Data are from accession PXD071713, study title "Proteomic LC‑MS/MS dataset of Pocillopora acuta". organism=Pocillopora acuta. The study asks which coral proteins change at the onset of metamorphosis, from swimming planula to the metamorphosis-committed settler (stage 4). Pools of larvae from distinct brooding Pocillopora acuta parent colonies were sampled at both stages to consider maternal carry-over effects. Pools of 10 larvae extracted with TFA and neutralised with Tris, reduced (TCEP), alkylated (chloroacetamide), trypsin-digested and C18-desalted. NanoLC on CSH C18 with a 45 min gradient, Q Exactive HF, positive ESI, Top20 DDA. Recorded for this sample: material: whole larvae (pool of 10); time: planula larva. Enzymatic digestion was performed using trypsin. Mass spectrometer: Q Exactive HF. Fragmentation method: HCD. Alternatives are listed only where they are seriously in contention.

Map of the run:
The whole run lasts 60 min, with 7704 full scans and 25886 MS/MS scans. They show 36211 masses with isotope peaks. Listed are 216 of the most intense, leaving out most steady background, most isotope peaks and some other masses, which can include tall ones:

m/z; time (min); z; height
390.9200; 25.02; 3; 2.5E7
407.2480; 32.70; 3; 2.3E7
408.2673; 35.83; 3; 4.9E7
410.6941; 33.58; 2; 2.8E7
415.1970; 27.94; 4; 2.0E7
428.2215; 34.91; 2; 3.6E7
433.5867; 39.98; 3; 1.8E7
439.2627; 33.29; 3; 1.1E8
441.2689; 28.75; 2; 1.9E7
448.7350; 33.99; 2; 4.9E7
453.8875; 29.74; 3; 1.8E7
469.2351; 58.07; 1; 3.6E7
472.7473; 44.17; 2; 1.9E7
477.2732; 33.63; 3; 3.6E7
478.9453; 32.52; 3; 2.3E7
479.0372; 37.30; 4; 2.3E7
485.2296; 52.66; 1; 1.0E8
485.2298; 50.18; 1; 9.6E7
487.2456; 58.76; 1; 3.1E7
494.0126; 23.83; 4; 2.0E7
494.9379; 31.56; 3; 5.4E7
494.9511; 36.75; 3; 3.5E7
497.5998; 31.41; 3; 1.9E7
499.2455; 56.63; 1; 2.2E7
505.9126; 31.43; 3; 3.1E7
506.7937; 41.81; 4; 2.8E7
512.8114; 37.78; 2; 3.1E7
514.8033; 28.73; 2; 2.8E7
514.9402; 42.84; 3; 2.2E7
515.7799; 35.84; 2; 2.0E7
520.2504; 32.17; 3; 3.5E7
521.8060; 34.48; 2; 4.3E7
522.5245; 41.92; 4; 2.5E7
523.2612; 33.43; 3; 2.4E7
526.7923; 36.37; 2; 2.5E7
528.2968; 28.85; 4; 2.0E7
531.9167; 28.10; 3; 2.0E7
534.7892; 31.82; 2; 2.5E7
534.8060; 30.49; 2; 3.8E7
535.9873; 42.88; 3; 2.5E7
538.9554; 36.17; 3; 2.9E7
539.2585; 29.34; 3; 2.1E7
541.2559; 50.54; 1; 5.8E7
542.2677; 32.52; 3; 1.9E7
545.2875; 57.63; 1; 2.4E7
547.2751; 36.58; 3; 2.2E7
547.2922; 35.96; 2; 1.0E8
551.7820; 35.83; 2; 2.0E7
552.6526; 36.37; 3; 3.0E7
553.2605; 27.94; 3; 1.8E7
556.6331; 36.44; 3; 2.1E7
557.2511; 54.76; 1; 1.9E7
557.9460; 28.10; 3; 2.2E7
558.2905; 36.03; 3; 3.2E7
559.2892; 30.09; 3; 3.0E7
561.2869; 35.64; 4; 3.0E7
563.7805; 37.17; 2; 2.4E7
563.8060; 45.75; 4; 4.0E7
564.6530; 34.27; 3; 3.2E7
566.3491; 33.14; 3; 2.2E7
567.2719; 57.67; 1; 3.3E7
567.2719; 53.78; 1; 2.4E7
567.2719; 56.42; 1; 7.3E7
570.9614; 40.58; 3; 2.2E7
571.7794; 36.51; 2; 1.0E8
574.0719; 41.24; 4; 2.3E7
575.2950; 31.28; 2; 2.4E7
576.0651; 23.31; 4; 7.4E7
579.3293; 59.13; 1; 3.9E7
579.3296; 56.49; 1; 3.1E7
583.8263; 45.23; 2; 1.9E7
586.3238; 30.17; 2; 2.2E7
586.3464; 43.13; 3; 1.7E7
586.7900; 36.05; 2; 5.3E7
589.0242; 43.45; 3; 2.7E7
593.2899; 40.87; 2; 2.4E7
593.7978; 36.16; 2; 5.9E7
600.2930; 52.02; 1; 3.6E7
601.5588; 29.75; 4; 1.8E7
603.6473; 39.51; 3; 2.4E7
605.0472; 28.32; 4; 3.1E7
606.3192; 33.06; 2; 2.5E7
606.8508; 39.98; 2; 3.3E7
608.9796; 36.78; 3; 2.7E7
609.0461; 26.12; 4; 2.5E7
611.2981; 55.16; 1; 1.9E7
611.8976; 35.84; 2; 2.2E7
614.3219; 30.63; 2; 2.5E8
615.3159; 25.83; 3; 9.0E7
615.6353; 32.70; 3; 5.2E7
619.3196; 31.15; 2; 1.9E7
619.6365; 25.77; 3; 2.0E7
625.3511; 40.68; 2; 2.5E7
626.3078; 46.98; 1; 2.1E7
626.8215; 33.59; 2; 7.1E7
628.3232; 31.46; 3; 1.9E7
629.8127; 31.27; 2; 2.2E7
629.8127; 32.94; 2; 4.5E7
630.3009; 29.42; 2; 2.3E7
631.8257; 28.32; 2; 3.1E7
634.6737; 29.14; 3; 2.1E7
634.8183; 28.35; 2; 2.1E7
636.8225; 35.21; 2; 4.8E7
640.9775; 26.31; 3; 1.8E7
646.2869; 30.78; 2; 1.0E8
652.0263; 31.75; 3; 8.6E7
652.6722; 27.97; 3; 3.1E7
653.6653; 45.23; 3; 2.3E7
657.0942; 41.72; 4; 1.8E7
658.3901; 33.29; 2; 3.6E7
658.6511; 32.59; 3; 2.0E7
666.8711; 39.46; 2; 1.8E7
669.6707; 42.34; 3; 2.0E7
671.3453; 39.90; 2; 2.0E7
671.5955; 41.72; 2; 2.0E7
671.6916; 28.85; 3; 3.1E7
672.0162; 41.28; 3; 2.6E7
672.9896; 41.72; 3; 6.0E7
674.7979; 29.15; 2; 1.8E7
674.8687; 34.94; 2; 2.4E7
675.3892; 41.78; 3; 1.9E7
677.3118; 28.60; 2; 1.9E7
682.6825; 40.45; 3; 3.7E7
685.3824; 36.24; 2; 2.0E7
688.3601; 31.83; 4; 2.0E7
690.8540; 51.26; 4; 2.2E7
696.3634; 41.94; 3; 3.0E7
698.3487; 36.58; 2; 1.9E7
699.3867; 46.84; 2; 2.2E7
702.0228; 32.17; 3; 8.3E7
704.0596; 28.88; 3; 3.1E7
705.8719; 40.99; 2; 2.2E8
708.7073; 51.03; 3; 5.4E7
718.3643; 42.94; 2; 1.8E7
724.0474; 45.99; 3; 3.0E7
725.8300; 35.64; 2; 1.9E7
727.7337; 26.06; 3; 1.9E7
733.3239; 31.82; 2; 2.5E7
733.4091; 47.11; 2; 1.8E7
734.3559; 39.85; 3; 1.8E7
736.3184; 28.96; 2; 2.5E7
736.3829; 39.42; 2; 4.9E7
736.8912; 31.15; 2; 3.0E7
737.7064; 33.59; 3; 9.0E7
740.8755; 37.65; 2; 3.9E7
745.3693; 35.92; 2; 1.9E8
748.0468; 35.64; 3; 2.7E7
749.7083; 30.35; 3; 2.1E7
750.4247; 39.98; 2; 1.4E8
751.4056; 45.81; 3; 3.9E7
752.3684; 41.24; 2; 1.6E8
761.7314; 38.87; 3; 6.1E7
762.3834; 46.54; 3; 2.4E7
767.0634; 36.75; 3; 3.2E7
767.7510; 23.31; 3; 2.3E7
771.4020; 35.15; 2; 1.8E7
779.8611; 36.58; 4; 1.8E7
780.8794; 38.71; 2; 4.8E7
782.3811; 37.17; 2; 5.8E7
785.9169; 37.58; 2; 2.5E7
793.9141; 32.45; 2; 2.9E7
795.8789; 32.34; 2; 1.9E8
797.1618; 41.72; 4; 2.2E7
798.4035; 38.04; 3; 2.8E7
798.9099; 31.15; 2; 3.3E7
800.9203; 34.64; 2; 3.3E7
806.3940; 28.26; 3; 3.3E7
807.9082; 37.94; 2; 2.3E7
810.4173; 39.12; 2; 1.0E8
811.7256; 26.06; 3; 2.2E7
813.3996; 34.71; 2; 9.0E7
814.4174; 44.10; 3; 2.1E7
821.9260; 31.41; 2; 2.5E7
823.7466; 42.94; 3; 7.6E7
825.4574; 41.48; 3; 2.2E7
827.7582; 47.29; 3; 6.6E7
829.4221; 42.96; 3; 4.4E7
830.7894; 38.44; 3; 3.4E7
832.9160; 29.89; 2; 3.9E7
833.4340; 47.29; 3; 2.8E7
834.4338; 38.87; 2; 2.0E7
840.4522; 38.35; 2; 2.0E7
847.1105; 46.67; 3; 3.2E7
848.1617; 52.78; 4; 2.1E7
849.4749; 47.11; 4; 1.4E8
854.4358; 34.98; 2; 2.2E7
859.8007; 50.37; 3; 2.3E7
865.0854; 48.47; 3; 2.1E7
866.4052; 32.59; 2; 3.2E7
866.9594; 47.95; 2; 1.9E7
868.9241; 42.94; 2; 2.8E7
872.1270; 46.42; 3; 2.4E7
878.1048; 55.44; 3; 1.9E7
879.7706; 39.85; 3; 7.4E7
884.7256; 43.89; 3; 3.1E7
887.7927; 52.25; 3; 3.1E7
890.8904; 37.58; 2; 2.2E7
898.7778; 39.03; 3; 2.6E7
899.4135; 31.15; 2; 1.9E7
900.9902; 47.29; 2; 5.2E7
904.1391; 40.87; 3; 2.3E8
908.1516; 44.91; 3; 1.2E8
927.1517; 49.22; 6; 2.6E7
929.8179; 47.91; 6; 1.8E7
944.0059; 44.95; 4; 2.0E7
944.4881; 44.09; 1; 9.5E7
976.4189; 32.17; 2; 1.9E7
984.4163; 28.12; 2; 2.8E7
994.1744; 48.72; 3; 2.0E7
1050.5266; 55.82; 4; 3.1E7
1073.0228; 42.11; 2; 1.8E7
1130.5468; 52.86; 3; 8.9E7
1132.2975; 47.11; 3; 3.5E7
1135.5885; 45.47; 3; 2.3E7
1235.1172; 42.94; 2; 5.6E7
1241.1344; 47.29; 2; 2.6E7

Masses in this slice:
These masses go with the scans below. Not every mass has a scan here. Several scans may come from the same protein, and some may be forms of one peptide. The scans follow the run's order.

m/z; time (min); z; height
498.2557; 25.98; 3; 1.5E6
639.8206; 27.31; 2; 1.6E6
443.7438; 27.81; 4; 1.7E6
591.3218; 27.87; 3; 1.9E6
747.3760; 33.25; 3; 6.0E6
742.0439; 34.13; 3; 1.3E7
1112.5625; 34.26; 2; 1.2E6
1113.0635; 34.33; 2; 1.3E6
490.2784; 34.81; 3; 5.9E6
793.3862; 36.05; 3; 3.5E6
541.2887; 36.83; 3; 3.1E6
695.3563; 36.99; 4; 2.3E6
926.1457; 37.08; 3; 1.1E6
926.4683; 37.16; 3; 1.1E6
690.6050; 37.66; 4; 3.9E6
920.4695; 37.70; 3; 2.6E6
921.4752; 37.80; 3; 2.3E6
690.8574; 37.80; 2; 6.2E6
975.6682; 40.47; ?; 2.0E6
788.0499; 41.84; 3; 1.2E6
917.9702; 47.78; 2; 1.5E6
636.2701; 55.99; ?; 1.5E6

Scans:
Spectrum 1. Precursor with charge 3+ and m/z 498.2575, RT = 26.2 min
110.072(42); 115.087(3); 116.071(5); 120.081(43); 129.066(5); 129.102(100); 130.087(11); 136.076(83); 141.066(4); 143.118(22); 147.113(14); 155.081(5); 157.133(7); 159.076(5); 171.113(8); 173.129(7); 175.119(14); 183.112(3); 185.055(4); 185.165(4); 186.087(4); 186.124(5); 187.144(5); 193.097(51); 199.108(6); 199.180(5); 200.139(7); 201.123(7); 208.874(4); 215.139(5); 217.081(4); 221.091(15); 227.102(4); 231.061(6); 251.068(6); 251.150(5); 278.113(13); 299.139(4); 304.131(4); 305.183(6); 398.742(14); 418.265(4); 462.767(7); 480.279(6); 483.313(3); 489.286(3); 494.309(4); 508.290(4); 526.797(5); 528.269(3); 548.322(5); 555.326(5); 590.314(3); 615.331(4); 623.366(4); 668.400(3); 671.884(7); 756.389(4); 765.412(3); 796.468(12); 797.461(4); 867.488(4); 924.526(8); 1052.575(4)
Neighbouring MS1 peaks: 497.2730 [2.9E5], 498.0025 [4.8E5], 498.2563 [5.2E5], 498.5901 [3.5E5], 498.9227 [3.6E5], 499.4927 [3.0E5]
Matched peaks:
y1 147.113
y3 305.183
y4 418.265
y5 555.326
y6 668.400
y8 796.468
y8++ 398.742
y10 924.526
y10++ 462.767
y12 1052.575
y12++ 526.797
b2 221.091
b3 278.113
y1-H2O 129.102
y1-NH3 130.087
y2-H2O 186.124
y4-NH3++ 201.123
y11-H2O++ 489.286
a2 193.097
internal GA 129.066
internal TG-H2O 141.066
internal TG 159.076
internal GAG 186.087
internal LT-CO 187.144
internal LT 215.139
internal LH 251.150
imm. H 110.072
imm. Y 136.076
Possible peptides:
1) GYGYGAGAGALHLTGK	99%

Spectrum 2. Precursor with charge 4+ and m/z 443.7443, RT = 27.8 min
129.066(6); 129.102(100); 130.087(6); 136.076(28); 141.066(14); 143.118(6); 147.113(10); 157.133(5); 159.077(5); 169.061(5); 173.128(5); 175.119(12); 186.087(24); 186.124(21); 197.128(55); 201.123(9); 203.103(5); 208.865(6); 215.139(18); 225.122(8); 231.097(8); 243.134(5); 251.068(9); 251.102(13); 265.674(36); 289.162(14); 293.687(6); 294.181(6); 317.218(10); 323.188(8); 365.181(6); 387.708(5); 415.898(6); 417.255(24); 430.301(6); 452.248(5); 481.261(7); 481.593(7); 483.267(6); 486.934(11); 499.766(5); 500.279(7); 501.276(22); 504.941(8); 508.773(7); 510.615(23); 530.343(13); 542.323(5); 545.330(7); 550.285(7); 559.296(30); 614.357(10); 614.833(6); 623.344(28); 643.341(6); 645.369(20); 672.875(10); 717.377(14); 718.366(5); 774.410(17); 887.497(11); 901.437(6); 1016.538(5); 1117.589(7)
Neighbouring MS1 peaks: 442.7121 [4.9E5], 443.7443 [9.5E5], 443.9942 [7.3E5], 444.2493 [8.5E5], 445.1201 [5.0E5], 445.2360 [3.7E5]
Matched peaks:
y1 175.119
y2 289.162
y3 417.255
y4 530.343
y4++ 265.674
y5 645.369
y5++ 323.188
y6 774.410
y6++ 387.708
y7 887.497
y8 1016.538
y8++ 508.773
y9 1117.589
y9++ 559.296
y10++ 623.344
y10+++ 415.898
y11++ 672.875
y12+++ 486.934
y13+++ 510.615
b2 243.134
y8-H2O++ 499.766
y9-H2O++ 550.285
y10-NH3++ 614.833
b2-H2O 225.122
a2 215.139
internal AN 186.087
internal TE-CO 203.103
internal TE 231.097
Possible peptides:
1) ELANVKTELEDLKNR	99%

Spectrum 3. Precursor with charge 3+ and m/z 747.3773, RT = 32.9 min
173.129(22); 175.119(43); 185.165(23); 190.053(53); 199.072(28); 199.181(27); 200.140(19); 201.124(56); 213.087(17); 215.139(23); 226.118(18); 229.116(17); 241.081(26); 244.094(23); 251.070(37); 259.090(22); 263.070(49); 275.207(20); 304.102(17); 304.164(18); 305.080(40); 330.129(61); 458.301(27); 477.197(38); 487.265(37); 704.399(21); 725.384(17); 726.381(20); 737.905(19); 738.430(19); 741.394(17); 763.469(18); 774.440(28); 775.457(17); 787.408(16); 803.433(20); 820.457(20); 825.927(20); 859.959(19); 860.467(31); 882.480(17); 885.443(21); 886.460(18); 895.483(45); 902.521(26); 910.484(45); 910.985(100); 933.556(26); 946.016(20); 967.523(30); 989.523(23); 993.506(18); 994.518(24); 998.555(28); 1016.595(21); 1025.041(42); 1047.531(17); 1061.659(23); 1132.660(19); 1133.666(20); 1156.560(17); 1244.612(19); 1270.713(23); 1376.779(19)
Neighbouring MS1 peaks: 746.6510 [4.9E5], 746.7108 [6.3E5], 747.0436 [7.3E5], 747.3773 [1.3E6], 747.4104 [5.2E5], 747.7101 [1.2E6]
Matched peaks:
y4 458.301
y7 820.457
y8 933.556
y12 1376.779
y13++ 738.430
y15++ 859.959
y16++ 895.483
y17++ 946.016
y18++ 989.523
b2 263.070
y7-NH3 803.433
b2-CH4SO 199.072
y15++ 13C 860.467
Possible peptides:
1) M(+15.99)DSTANEVESVKIQSFPTLK	90%

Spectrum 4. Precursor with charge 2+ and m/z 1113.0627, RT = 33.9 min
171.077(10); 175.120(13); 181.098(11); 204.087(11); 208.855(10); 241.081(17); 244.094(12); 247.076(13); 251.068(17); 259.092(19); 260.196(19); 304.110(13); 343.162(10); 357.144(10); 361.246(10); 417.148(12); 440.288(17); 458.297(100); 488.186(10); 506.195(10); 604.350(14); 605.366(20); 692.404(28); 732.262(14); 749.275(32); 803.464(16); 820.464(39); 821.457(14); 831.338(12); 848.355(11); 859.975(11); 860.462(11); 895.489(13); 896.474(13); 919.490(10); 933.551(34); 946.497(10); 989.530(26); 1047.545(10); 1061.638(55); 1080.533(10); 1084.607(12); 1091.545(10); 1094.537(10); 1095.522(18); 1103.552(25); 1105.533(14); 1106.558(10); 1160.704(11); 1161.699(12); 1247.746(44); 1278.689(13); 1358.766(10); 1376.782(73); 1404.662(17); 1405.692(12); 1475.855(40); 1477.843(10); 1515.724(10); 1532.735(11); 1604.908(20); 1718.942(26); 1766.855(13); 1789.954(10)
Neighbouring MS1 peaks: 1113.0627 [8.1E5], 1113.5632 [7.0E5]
Matched peaks:
y2 260.196
y3 361.246
y4 458.297
y5 605.366
y6 692.404
y7 820.464
y8 933.551
y9 1061.638
y10 1160.704
y11 1247.746
y12 1376.782
y13 1475.855
y14 1604.908
y15 1718.942
y15++ 859.975
y16 1789.954
y16++ 895.489
y18++ 989.530
b2 247.076
b5 506.195
b7 749.275
b8 848.355
b13 1404.662
b14 1532.735
b16 1766.855
y4-H2O 440.288
y12-H2O 1358.766
b4-H2O 417.148
b5-H2O 488.186
b7-NH3 732.262
b8-NH3 831.338
b14-NH3 1515.724
prec-H2O++ 1103.552
internal NE 244.094
internal NEV 343.162
y10 13C 1161.699
Possible peptides:
1) MDSTANEVESVKIQSFPTLK picked at isotope +1	99%

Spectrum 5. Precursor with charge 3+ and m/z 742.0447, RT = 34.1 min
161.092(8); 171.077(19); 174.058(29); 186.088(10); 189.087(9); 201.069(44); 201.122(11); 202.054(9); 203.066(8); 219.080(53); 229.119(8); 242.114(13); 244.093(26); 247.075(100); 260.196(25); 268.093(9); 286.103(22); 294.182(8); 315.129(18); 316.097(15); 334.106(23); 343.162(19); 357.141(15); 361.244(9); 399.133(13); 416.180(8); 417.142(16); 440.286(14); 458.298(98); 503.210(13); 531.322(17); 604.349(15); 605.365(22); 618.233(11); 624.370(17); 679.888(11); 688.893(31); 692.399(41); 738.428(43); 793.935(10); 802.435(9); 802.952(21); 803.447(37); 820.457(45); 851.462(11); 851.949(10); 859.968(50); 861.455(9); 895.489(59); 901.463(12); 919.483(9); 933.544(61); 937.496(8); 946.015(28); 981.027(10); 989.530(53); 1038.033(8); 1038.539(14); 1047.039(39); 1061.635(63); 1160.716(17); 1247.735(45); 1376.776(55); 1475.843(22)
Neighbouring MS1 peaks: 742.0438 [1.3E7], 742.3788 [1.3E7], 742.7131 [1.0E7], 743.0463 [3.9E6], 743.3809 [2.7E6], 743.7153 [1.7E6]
Compared with scan 3, this peptide measures about 16.00 Da lighter. Shared peaks include that scan's y7, y8, y12, y13++, y15++, y16++, y17++ and y18++. Shifted by that mass: that scan's b2 to 247.075.
Matched peaks:
y2 260.196
y3 361.244
y4 458.298
y5 605.365
y6 692.399
y7 820.457
y8 933.544
y9 1061.635
y9++ 531.322
y10 1160.716
y11 1247.735
y11++ 624.370
y12 1376.776
y12++ 688.893
y13 1475.843
y13++ 738.428
y14++ 802.952
y15++ 859.968
y16++ 895.489
y17++ 946.015
y18++ 989.530
y19++ 1047.039
b2 247.075
b3 334.106
y4-H2O 440.286
y5-H2O++ 294.182
y12-H2O++ 679.888
y14-H2O++ 793.935
y15-NH3++ 851.462
y17-NH3++ 937.496
y19-H2O++ 1038.033
y19-NH3++ 1038.539
b3-H2O 316.097
b4-H2O 417.142
a2 219.080
internal ST-CO 161.092
internal ST-H2O 171.077
internal AN 186.088
internal ST 189.087
internal EV-CO 201.122
internal DS 203.066
internal EV 229.119
internal NE 244.093
internal ANE 315.129
internal NEV 343.162
internal TANE 416.180
y14++ 13C 803.447
Possible peptides:
1) MDSTANEVESVKIQSFPTLK	99%

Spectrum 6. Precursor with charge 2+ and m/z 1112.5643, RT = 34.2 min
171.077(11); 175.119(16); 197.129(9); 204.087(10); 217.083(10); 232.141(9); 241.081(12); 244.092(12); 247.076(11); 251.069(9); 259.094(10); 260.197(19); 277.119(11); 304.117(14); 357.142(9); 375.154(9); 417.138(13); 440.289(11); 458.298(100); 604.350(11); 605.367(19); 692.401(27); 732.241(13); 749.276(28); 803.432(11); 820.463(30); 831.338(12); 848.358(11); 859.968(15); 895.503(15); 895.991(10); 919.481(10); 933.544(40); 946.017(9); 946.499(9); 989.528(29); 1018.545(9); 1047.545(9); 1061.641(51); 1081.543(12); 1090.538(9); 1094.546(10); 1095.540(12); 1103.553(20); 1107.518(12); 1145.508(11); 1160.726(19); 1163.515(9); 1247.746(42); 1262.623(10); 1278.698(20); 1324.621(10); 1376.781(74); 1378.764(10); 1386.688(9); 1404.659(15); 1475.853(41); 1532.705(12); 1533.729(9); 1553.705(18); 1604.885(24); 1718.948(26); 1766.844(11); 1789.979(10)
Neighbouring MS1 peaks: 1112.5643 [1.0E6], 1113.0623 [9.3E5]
Same neutral mass as scan 5, in a different charge state and at about the same time. The peaks in common include that scan's y10, y11, y12, y13, y15++, y16++, y17++ and y18++.
Matched peaks:
y2 260.197
y4 458.298
y5 605.367
y6 692.401
y7 820.463
y8 933.544
y9 1061.641
y10 1160.726
y11 1247.746
y12 1376.781
y13 1475.853
y14 1604.885
y15 1718.948
y15++ 859.968
y16 1789.979
y16++ 895.503
y17++ 946.017
y18++ 989.528
b2 247.076
b7 749.276
b8 848.358
b13 1404.659
b14 1532.705
b16 1766.844
y4-H2O 440.289
y7-NH3 803.432
b4-H2O 417.138
b7-NH3 732.241
prec-H2O++ 1103.553
internal ES 217.083
internal NE 244.092
internal DST 304.117
internal DSTA 375.154
Possible peptides:
1) MDSTANEVESVKIQSFPTLK	99%

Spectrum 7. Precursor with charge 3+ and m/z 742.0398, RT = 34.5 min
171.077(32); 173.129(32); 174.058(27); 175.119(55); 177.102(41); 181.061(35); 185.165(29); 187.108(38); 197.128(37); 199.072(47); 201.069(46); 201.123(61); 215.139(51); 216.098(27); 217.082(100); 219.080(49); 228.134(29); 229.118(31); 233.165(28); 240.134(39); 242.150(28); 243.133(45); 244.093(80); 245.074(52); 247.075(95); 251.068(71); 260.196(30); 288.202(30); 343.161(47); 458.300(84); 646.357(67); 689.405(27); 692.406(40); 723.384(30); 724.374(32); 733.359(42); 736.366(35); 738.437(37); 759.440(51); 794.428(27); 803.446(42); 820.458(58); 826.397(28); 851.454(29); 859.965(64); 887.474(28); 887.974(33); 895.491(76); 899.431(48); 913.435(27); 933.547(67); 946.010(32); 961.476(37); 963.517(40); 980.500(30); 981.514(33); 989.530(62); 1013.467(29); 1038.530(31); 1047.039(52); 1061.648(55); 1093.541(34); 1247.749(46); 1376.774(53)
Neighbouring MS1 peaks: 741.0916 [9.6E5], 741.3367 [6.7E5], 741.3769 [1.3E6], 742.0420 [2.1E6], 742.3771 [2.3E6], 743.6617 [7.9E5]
The same precursor as scan 5 and at about the same time. The peaks in common include scan 5's y11, y12, y13++, y15++, y16++, y17++, y18++ and y19++.
Matched peaks:
y2 260.196
y4 458.300
y6 692.406
y7 820.458
y8 933.547
y9 1061.648
y11 1247.749
y12 1376.774
y13++ 738.437
y15++ 859.965
y16++ 895.491
y17++ 946.010
y18++ 989.530
y19++ 1047.039
b2 247.075
y14-NH3++ 794.428
y15-NH3++ 851.454
y19-NH3++ 1038.530
a2 219.080
prec-NH3+++ 736.366
internal NEV 343.161
Possible peptides:
1) MDSTANEVESVKIQSFPTLK	90%

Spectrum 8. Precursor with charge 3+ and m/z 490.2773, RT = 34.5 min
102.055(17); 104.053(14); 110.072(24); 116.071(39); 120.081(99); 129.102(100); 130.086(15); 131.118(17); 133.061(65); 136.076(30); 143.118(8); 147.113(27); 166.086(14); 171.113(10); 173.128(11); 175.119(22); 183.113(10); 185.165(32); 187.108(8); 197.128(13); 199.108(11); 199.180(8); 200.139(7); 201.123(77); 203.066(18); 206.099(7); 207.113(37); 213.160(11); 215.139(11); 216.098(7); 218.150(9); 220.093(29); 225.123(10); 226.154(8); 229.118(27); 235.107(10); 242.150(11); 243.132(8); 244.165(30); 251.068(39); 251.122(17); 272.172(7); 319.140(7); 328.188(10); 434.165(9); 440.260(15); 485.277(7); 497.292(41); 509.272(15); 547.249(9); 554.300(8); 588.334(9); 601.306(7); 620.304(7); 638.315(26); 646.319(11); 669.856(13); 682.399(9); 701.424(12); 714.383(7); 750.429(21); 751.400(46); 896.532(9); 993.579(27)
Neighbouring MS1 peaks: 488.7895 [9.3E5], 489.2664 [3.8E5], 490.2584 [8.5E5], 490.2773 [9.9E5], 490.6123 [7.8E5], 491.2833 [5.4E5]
Matched peaks:
y1 147.113
y2 244.165
y4 554.300
y5 682.399
y7 896.532
y8 993.579
y8++ 497.292
b2 242.150
y1-H2O 129.102
y1-NH3 130.086
y2-H2O 226.154
y11-NH3++ 669.856
b2-NH3 225.123
imm. F 120.081
imm. Y 136.076
Possible peptides:
1) IQSFPTLKYFPK	99%

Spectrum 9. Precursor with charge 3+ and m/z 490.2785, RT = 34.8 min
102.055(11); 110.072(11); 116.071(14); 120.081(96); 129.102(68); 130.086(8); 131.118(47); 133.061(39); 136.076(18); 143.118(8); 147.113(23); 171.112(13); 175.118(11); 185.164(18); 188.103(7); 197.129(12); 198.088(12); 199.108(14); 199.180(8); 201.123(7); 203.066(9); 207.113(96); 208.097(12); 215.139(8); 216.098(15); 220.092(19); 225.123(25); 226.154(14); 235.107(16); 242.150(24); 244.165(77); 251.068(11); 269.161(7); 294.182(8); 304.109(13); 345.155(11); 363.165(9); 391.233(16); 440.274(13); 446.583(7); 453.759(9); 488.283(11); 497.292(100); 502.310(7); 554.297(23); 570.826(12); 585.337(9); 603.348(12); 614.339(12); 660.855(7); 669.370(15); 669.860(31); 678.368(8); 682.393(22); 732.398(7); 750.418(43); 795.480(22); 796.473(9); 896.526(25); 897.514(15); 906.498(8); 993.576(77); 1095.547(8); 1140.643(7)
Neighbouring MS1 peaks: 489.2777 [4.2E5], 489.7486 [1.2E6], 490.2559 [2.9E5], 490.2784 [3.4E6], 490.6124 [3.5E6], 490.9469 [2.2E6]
Same precursor as scan 8 and at about the same time. Shared peaks include that scan's b2, y1, y2, y4, y5, y7, y8 and y8++.
Matched peaks:
y1 147.113
y2 244.165
y3 391.233
y4 554.297
y5 682.393
y6 795.480
y7 896.526
y8 993.576
y8++ 497.292
y9 1140.643
y9++ 570.826
y10++ 614.339
y11++ 678.368
b2 242.150
y1-H2O 129.102
y1-NH3 130.086
y2-H2O 226.154
y8-H2O++ 488.283
y11-H2O++ 669.370
y11-NH3++ 669.860
b2-NH3 225.123
b8-H2O 897.514
internal PT-CO 171.112
internal QS-CO 188.103
internal TL-H2O 197.129
internal QS-H2O 198.088
internal PT 199.108
internal SF-CO 207.113
internal TL 215.139
internal QS 216.098
internal SF 235.107
internal QSF-H2O 345.155
internal QSF 363.165
internal PTLKY 603.348
internal PTLKYF 750.418
imm. F 120.081
imm. Y 136.076
Possible peptides:
1) IQSFPTLKYFPK	99%

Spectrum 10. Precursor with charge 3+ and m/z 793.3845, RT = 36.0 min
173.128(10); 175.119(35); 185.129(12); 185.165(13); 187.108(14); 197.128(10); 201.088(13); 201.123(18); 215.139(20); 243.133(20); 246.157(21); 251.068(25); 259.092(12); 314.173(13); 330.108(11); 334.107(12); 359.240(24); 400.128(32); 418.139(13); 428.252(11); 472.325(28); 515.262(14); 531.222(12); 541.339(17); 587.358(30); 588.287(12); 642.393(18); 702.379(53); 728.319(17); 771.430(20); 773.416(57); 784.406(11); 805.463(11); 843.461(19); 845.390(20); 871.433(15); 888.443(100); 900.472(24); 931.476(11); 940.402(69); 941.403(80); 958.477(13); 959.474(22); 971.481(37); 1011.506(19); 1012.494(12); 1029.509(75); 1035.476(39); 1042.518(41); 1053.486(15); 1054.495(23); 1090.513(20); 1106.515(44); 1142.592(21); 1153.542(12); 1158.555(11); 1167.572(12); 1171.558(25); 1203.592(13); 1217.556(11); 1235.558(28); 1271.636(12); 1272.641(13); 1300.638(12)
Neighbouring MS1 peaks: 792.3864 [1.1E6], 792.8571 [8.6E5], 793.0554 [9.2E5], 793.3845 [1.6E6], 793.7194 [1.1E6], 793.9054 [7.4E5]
Matched peaks:
y1 175.119
y2 246.157
y3 359.240
y4 472.325
y5 587.358
y6 702.379
y7 773.416
y8 888.443
y9 1035.476
y10 1106.515
y11 1235.558
b2 185.129
b4 428.252
b5 541.339
b7 771.430
b8 900.472
b9 1029.509
b9++ 515.262
b10 1142.592
b11 1271.636
y9-CH4SO 971.481
y10-CH4SO 1042.518
y11-CH4SO 1171.558
y11-H2O 1217.556
b9-H2O 1011.506
b9-NH3 1012.494
internal LT-H2O 197.128
internal EA 201.088
internal LT 215.139
internal EI 243.133
internal EE 259.092
internal IEA 314.173
internal AM(+15.99)D 334.107
b11 13C 1272.641
Possible peptides:
1) ALKDLTEEEIEAM(+15.99)DADDILAR picked at isotope +1	99%

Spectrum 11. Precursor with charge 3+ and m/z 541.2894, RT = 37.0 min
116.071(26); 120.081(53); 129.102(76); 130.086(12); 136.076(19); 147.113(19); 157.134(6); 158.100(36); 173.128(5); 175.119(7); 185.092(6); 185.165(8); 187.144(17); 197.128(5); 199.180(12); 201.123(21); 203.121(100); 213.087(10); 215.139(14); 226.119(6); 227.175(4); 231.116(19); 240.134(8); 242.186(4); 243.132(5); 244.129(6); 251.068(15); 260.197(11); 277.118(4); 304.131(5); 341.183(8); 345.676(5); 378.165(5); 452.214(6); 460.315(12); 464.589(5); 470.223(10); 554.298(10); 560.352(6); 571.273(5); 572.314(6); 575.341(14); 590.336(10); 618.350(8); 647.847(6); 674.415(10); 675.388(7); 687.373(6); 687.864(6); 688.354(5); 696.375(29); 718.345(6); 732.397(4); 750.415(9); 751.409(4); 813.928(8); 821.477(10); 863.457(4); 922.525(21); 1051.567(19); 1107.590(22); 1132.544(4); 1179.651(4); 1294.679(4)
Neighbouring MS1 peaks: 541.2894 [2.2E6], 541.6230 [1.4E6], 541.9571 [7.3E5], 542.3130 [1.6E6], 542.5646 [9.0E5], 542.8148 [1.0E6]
Matched peaks:
y1 147.113
y2 260.197
y3++ 187.144
y4 460.315
y5 575.341
y6 674.415
y7 821.477
y8 922.525
y9 1051.567
y10 1179.651
y10++ 590.336
y11 1294.679
y11++ 647.847
y12++ 696.375
b2 231.116
y1-H2O 129.102
y1-NH3 130.086
y2-H2O 242.186
y12-H2O++ 687.373
y12-NH3++ 687.864
a2 203.121
internal SL-CO 173.128
internal PD-CO 185.092
internal VP 197.128
internal LL-CO 199.180
internal SL 201.123
internal PD 213.087
internal LL 227.175
internal DK 244.129
internal PDK 341.183
internal ETF 378.165
internal PDKE 470.223
internal PDKET 571.273
internal PDKETF 718.345
imm. F 120.081
Possible peptides:
1) MVPDKETFVDSLLK	99%

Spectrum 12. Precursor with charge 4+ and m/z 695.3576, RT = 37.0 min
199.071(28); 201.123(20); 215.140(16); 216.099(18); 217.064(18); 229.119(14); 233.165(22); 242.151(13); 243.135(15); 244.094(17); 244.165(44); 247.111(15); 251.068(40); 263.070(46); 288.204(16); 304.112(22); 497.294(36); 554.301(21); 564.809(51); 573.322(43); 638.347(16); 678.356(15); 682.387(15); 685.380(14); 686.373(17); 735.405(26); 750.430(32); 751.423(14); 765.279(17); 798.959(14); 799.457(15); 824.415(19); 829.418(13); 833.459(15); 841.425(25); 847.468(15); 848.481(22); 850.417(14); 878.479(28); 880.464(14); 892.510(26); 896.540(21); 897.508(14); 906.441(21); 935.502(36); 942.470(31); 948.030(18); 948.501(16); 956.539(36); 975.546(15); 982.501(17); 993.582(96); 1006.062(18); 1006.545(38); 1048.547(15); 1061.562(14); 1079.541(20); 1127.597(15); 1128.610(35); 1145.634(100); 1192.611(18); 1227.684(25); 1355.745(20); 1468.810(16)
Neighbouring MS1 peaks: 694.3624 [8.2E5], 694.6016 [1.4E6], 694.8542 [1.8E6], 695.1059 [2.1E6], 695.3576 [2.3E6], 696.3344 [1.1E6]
Matched peaks:
y2 244.165
y4 554.301
y5 682.387
y7 896.540
y8 993.582
y8++ 497.294
y10 1227.684
y11 1355.745
y12 1468.810
y13++ 798.959
y14++ 848.481
y16++ 956.539
y17++ 1006.062
y19++ 1127.597
b2 263.070
b7 765.279
y16-NH3++ 948.030
y18-H2O++ 1061.562
b2-CH4SO 199.071
internal DST 304.112
y13++ 13C 799.457
Possible peptides:
1) M(+15.99)DSTANEVESVKIQSFPTLKYFPK picked at isotope +3	99%

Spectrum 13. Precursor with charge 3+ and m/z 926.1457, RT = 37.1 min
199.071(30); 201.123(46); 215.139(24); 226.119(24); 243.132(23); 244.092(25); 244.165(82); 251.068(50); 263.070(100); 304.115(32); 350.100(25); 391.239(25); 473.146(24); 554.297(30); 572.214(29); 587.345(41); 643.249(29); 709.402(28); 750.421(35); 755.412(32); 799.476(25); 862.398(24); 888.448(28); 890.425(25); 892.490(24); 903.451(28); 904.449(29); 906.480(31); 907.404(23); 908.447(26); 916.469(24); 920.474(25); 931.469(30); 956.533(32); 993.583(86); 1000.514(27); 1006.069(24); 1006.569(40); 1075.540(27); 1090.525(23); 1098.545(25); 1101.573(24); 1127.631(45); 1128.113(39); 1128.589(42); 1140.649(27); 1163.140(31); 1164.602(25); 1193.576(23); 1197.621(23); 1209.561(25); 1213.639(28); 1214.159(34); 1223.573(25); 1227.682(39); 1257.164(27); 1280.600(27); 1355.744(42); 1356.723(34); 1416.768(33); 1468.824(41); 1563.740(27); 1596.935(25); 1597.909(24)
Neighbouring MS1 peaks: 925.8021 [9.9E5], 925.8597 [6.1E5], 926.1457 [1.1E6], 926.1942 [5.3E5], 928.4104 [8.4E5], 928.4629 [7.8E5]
Matched peaks:
y2 244.165
y3 391.239
y4 554.297
y8 993.583
y9 1140.649
y10 1227.682
y11 1355.744
y12 1468.824
y13 1596.935
y16++ 956.533
y17++ 1006.069
y19++ 1127.631
y20++ 1163.140
y21++ 1213.639
y22++ 1257.164
b2 263.070
b3 350.100
b2-CH4SO 199.071
internal DST 304.115
internal PTLKYF 750.421
y17++ 13C 1006.569
Possible peptides:
1) M(+15.99)DSTANEVESVKIQSFPTLKYFPK picked at isotope +1	90%

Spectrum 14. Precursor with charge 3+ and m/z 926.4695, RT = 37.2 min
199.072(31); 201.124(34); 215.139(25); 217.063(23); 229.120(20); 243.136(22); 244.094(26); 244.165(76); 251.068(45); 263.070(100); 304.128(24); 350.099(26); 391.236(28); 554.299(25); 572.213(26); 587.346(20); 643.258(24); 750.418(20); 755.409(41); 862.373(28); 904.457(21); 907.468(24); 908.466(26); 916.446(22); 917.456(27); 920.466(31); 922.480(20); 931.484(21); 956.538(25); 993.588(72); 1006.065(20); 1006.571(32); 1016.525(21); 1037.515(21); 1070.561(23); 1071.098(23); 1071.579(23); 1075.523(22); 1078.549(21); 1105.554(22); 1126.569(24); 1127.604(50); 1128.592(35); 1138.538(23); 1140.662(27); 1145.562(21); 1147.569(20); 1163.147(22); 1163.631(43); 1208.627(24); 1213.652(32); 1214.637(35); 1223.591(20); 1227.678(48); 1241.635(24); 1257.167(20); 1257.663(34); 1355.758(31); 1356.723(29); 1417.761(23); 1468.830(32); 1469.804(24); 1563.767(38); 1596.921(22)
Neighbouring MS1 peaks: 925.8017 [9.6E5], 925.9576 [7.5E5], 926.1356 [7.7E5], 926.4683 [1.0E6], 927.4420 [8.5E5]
Matched peaks:
y2 244.165
y3 391.236
y4 554.299
y8 993.588
y9 1140.662
y10 1227.678
y11 1355.758
y12 1468.830
y13 1596.921
y16++ 956.538
y17++ 1006.065
y19++ 1127.604
y20++ 1163.147
y21++ 1213.652
y22++ 1257.167
b2 263.070
b3 350.099
b2-CH4SO 199.072
internal PTLKYF 750.418
y17++ 13C 1006.571
y22++ 13C 1257.663
Possible peptides:
1) M(+15.99)DSTANEVESVKIQSFPTLKYFPK picked at isotope +2	98%

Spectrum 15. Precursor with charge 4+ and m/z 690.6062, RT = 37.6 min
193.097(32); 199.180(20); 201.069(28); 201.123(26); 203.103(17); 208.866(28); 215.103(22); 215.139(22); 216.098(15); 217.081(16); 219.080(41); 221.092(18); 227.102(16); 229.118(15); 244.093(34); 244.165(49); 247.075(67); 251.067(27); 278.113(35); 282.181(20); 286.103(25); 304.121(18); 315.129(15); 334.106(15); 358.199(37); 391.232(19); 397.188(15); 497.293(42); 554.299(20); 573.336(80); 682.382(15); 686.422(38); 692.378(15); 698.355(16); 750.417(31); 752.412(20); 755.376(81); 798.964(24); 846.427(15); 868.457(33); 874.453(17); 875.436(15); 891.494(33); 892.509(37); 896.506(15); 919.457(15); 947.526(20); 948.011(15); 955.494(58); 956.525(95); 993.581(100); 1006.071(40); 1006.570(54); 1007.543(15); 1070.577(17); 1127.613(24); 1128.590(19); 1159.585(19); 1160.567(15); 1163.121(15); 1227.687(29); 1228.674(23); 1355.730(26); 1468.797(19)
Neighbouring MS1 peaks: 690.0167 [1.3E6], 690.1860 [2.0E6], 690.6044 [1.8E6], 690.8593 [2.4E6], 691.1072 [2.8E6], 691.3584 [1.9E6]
Compared with scan 6, the neutral mass is about 535.28 Da heavier. Shared peaks include that scan's b2. Moved by the same mass, divided by the ion's charge: scan 6's y4 to 993.581 (y8 here), y6 to 1227.687 (y10 here), y7 to 1355.730 (y11 here), y8 to 1468.797 (y12 here), y15++ to 1127.613 (y19++ here).
Matched peaks:
y2 244.165
y3 391.232
y4 554.299
y5 682.382
y8 993.581
y8++ 497.293
y10 1227.687
y11 1355.730
y12 1468.797
y13++ 798.964
y16++ 956.525
y17++ 1006.071
y18++ 1070.577
y19++ 1127.613
y20++ 1163.121
b2 247.075
b3 334.106
y16-H2O++ 947.526
y16-NH3++ 948.011
a2 219.080
internal ANE 315.129
internal PTLKYF 750.417
y17++ 13C 1006.570
Possible peptides:
1) MDSTANEVESVKIQSFPTLKYFPK	99%

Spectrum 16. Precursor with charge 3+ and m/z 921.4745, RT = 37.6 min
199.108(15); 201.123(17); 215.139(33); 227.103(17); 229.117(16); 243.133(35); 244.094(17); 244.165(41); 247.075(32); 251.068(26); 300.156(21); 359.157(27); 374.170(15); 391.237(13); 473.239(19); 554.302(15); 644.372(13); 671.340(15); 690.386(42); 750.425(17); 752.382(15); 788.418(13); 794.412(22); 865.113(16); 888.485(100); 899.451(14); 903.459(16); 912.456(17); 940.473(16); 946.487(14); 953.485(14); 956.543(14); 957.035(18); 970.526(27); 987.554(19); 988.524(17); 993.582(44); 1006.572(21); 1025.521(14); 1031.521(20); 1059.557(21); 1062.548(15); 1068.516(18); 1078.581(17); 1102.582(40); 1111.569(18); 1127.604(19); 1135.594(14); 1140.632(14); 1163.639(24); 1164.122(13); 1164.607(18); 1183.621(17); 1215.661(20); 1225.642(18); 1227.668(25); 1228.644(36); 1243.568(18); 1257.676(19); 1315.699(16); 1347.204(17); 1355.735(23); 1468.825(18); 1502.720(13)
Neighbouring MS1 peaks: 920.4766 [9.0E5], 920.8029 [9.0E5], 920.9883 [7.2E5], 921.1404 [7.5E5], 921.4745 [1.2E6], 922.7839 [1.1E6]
Matched peaks:
y2 244.165
y3 391.237
y4 554.302
y8 993.582
y9 1140.632
y10 1227.668
y11 1355.735
y12 1468.825
y16++ 956.543
y19++ 1127.604
b2 247.075
Possible peptides:
1) MDSTANEVESVKIQSFPTLKYFPK picked at isotope +3	90%

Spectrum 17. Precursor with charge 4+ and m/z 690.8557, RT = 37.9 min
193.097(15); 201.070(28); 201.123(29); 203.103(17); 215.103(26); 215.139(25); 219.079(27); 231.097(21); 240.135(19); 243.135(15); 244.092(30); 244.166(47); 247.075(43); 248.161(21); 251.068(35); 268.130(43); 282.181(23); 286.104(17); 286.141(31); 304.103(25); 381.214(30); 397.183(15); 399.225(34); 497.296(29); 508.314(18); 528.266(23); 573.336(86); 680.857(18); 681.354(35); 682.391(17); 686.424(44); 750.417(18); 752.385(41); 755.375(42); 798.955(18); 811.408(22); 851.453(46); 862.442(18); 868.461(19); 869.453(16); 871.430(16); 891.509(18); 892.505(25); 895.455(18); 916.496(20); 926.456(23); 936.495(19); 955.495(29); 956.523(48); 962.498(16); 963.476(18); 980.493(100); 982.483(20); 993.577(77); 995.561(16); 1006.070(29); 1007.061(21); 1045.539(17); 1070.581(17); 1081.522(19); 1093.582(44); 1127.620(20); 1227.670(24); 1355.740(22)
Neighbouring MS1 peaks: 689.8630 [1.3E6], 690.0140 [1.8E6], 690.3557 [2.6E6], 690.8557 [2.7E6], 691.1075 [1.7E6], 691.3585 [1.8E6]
Matched peaks:
y2 244.166
y5 682.391
y8 993.577
y8++ 497.296
y10 1227.670
y11 1355.740
y13++ 798.955
y16++ 956.523
y17++ 1006.070
y18++ 1070.581
y19++ 1127.620
b2 247.075
a2 219.079
internal PTLKYF 750.417
Possible peptides:
1) MDSTANEVESVKIQSFPTLKYFPK picked at isotope +1	90%

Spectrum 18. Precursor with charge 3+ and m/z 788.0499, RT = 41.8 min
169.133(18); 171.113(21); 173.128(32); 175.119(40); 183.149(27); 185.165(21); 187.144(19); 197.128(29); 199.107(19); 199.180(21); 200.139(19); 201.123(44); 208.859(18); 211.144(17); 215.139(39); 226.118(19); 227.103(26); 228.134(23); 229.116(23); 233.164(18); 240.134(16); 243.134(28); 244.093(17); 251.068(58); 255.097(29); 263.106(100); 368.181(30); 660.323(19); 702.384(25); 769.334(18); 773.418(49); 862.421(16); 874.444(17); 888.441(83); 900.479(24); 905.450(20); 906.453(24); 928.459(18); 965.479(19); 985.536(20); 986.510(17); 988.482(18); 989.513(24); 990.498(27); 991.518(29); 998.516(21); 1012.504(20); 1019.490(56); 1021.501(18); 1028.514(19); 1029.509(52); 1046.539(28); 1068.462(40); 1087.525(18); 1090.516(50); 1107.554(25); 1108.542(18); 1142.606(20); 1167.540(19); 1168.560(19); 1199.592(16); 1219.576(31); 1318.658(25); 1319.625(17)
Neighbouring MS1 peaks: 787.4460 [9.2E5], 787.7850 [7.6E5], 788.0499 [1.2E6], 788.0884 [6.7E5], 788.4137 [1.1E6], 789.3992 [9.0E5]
Matched peaks:
y1 175.119
y6 702.384
y7 773.418
y8 888.441
y9 1019.490
y10 1090.516
y11 1219.576
b8 900.479
b9 1029.509
b10 1142.606
Possible peptides:
1) ALKDLTEEEIEAMDADDILAR picked at isotope +1	90%

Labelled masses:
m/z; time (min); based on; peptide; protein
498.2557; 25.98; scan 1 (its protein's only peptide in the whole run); GYGYGAGAGALHLTGK; LIM zinc-binding domain-containing protein (A0AAU9WCW3) (rests on one peptide)
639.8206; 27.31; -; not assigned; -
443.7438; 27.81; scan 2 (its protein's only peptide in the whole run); ELANVKTELEDLKNR; Uncharacterized protein (A0A3M6UX60) (rests on one peptide)
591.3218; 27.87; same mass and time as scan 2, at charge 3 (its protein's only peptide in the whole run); ELANVKTELEDLKNR; Uncharacterized protein (A0A3M6UX60) (rests on one peptide)
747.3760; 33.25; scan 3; M(+15.99)DSTANEVESVKIQSFPTLK; Protein disulfide-isomerase (A0AAU9X5N8)
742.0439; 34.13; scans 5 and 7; MDSTANEVESVKIQSFPTLK; Protein disulfide-isomerase (A0AAU9X5N8)
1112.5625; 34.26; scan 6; MDSTANEVESVKIQSFPTLK; Protein disulfide-isomerase (A0AAU9X5N8)
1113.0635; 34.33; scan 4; MDSTANEVESVKIQSFPTLK picked at isotope +1; Protein disulfide-isomerase (A0AAU9X5N8)
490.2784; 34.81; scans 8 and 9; IQSFPTLKYFPK; Protein disulfide-isomerase (A0AAU9X5N8)
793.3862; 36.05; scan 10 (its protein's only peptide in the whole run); ALKDLTEEEIEAM(+15.99)DADDILAR picked at isotope +1; Eukaryotic translation initiation factor 3 subunit A (A0AAU9XQ59) (rests on one peptide)
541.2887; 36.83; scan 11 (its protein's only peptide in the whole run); MVPDKETFVDSLLK; Eukaryotic translation initiation factor 3 subunit A (A0AAU9XQ59) (rests on one peptide)
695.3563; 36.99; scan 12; M(+15.99)DSTANEVESVKIQSFPTLKYFPK picked at isotope +3; Protein disulfide-isomerase (A0AAU9X5N8)
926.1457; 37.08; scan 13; M(+15.99)DSTANEVESVKIQSFPTLKYFPK picked at isotope +1; Protein disulfide-isomerase (A0AAU9X5N8)
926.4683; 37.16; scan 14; M(+15.99)DSTANEVESVKIQSFPTLKYFPK picked at isotope +2; Protein disulfide-isomerase (A0AAU9X5N8)
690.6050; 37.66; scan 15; MDSTANEVESVKIQSFPTLKYFPK; Protein disulfide-isomerase (A0AAU9X5N8)
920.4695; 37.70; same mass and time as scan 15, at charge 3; MDSTANEVESVKIQSFPTLKYFPK; Protein disulfide-isomerase (A0AAU9X5N8)
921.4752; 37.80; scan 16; MDSTANEVESVKIQSFPTLKYFPK picked at isotope +3; Protein disulfide-isomerase (A0AAU9X5N8)
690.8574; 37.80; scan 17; MDSTANEVESVKIQSFPTLKYFPK picked at isotope +1; Protein disulfide-isomerase (A0AAU9X5N8)
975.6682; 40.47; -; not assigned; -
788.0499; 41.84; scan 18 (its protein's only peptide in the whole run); ALKDLTEEEIEAMDADDILAR picked at isotope +1; Eukaryotic translation initiation factor 3 subunit A (A0AAU9XQ59) (rests on one peptide)
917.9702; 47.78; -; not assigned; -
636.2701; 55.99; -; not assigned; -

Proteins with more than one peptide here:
- Scans 3, 4, 5, 6, 7, 8, 9, 12, 13, 14, 15, 16 and 17: 3 peptides of Protein disulfide-isomerase (PMEA_00017996, A0AAU9X5N8, Pocillopora meandrina). These scans cover residues 422-445 of its 520 residues.
- Scans 10, 11 and 18: 2 peptides of Eukaryotic translation initiation factor 3 subunit A (PMEA_00027065, A0AAU9XQ59, Pocillopora meandrina). These scans cover residues 651-671 and 752-765 of its 1321 residues.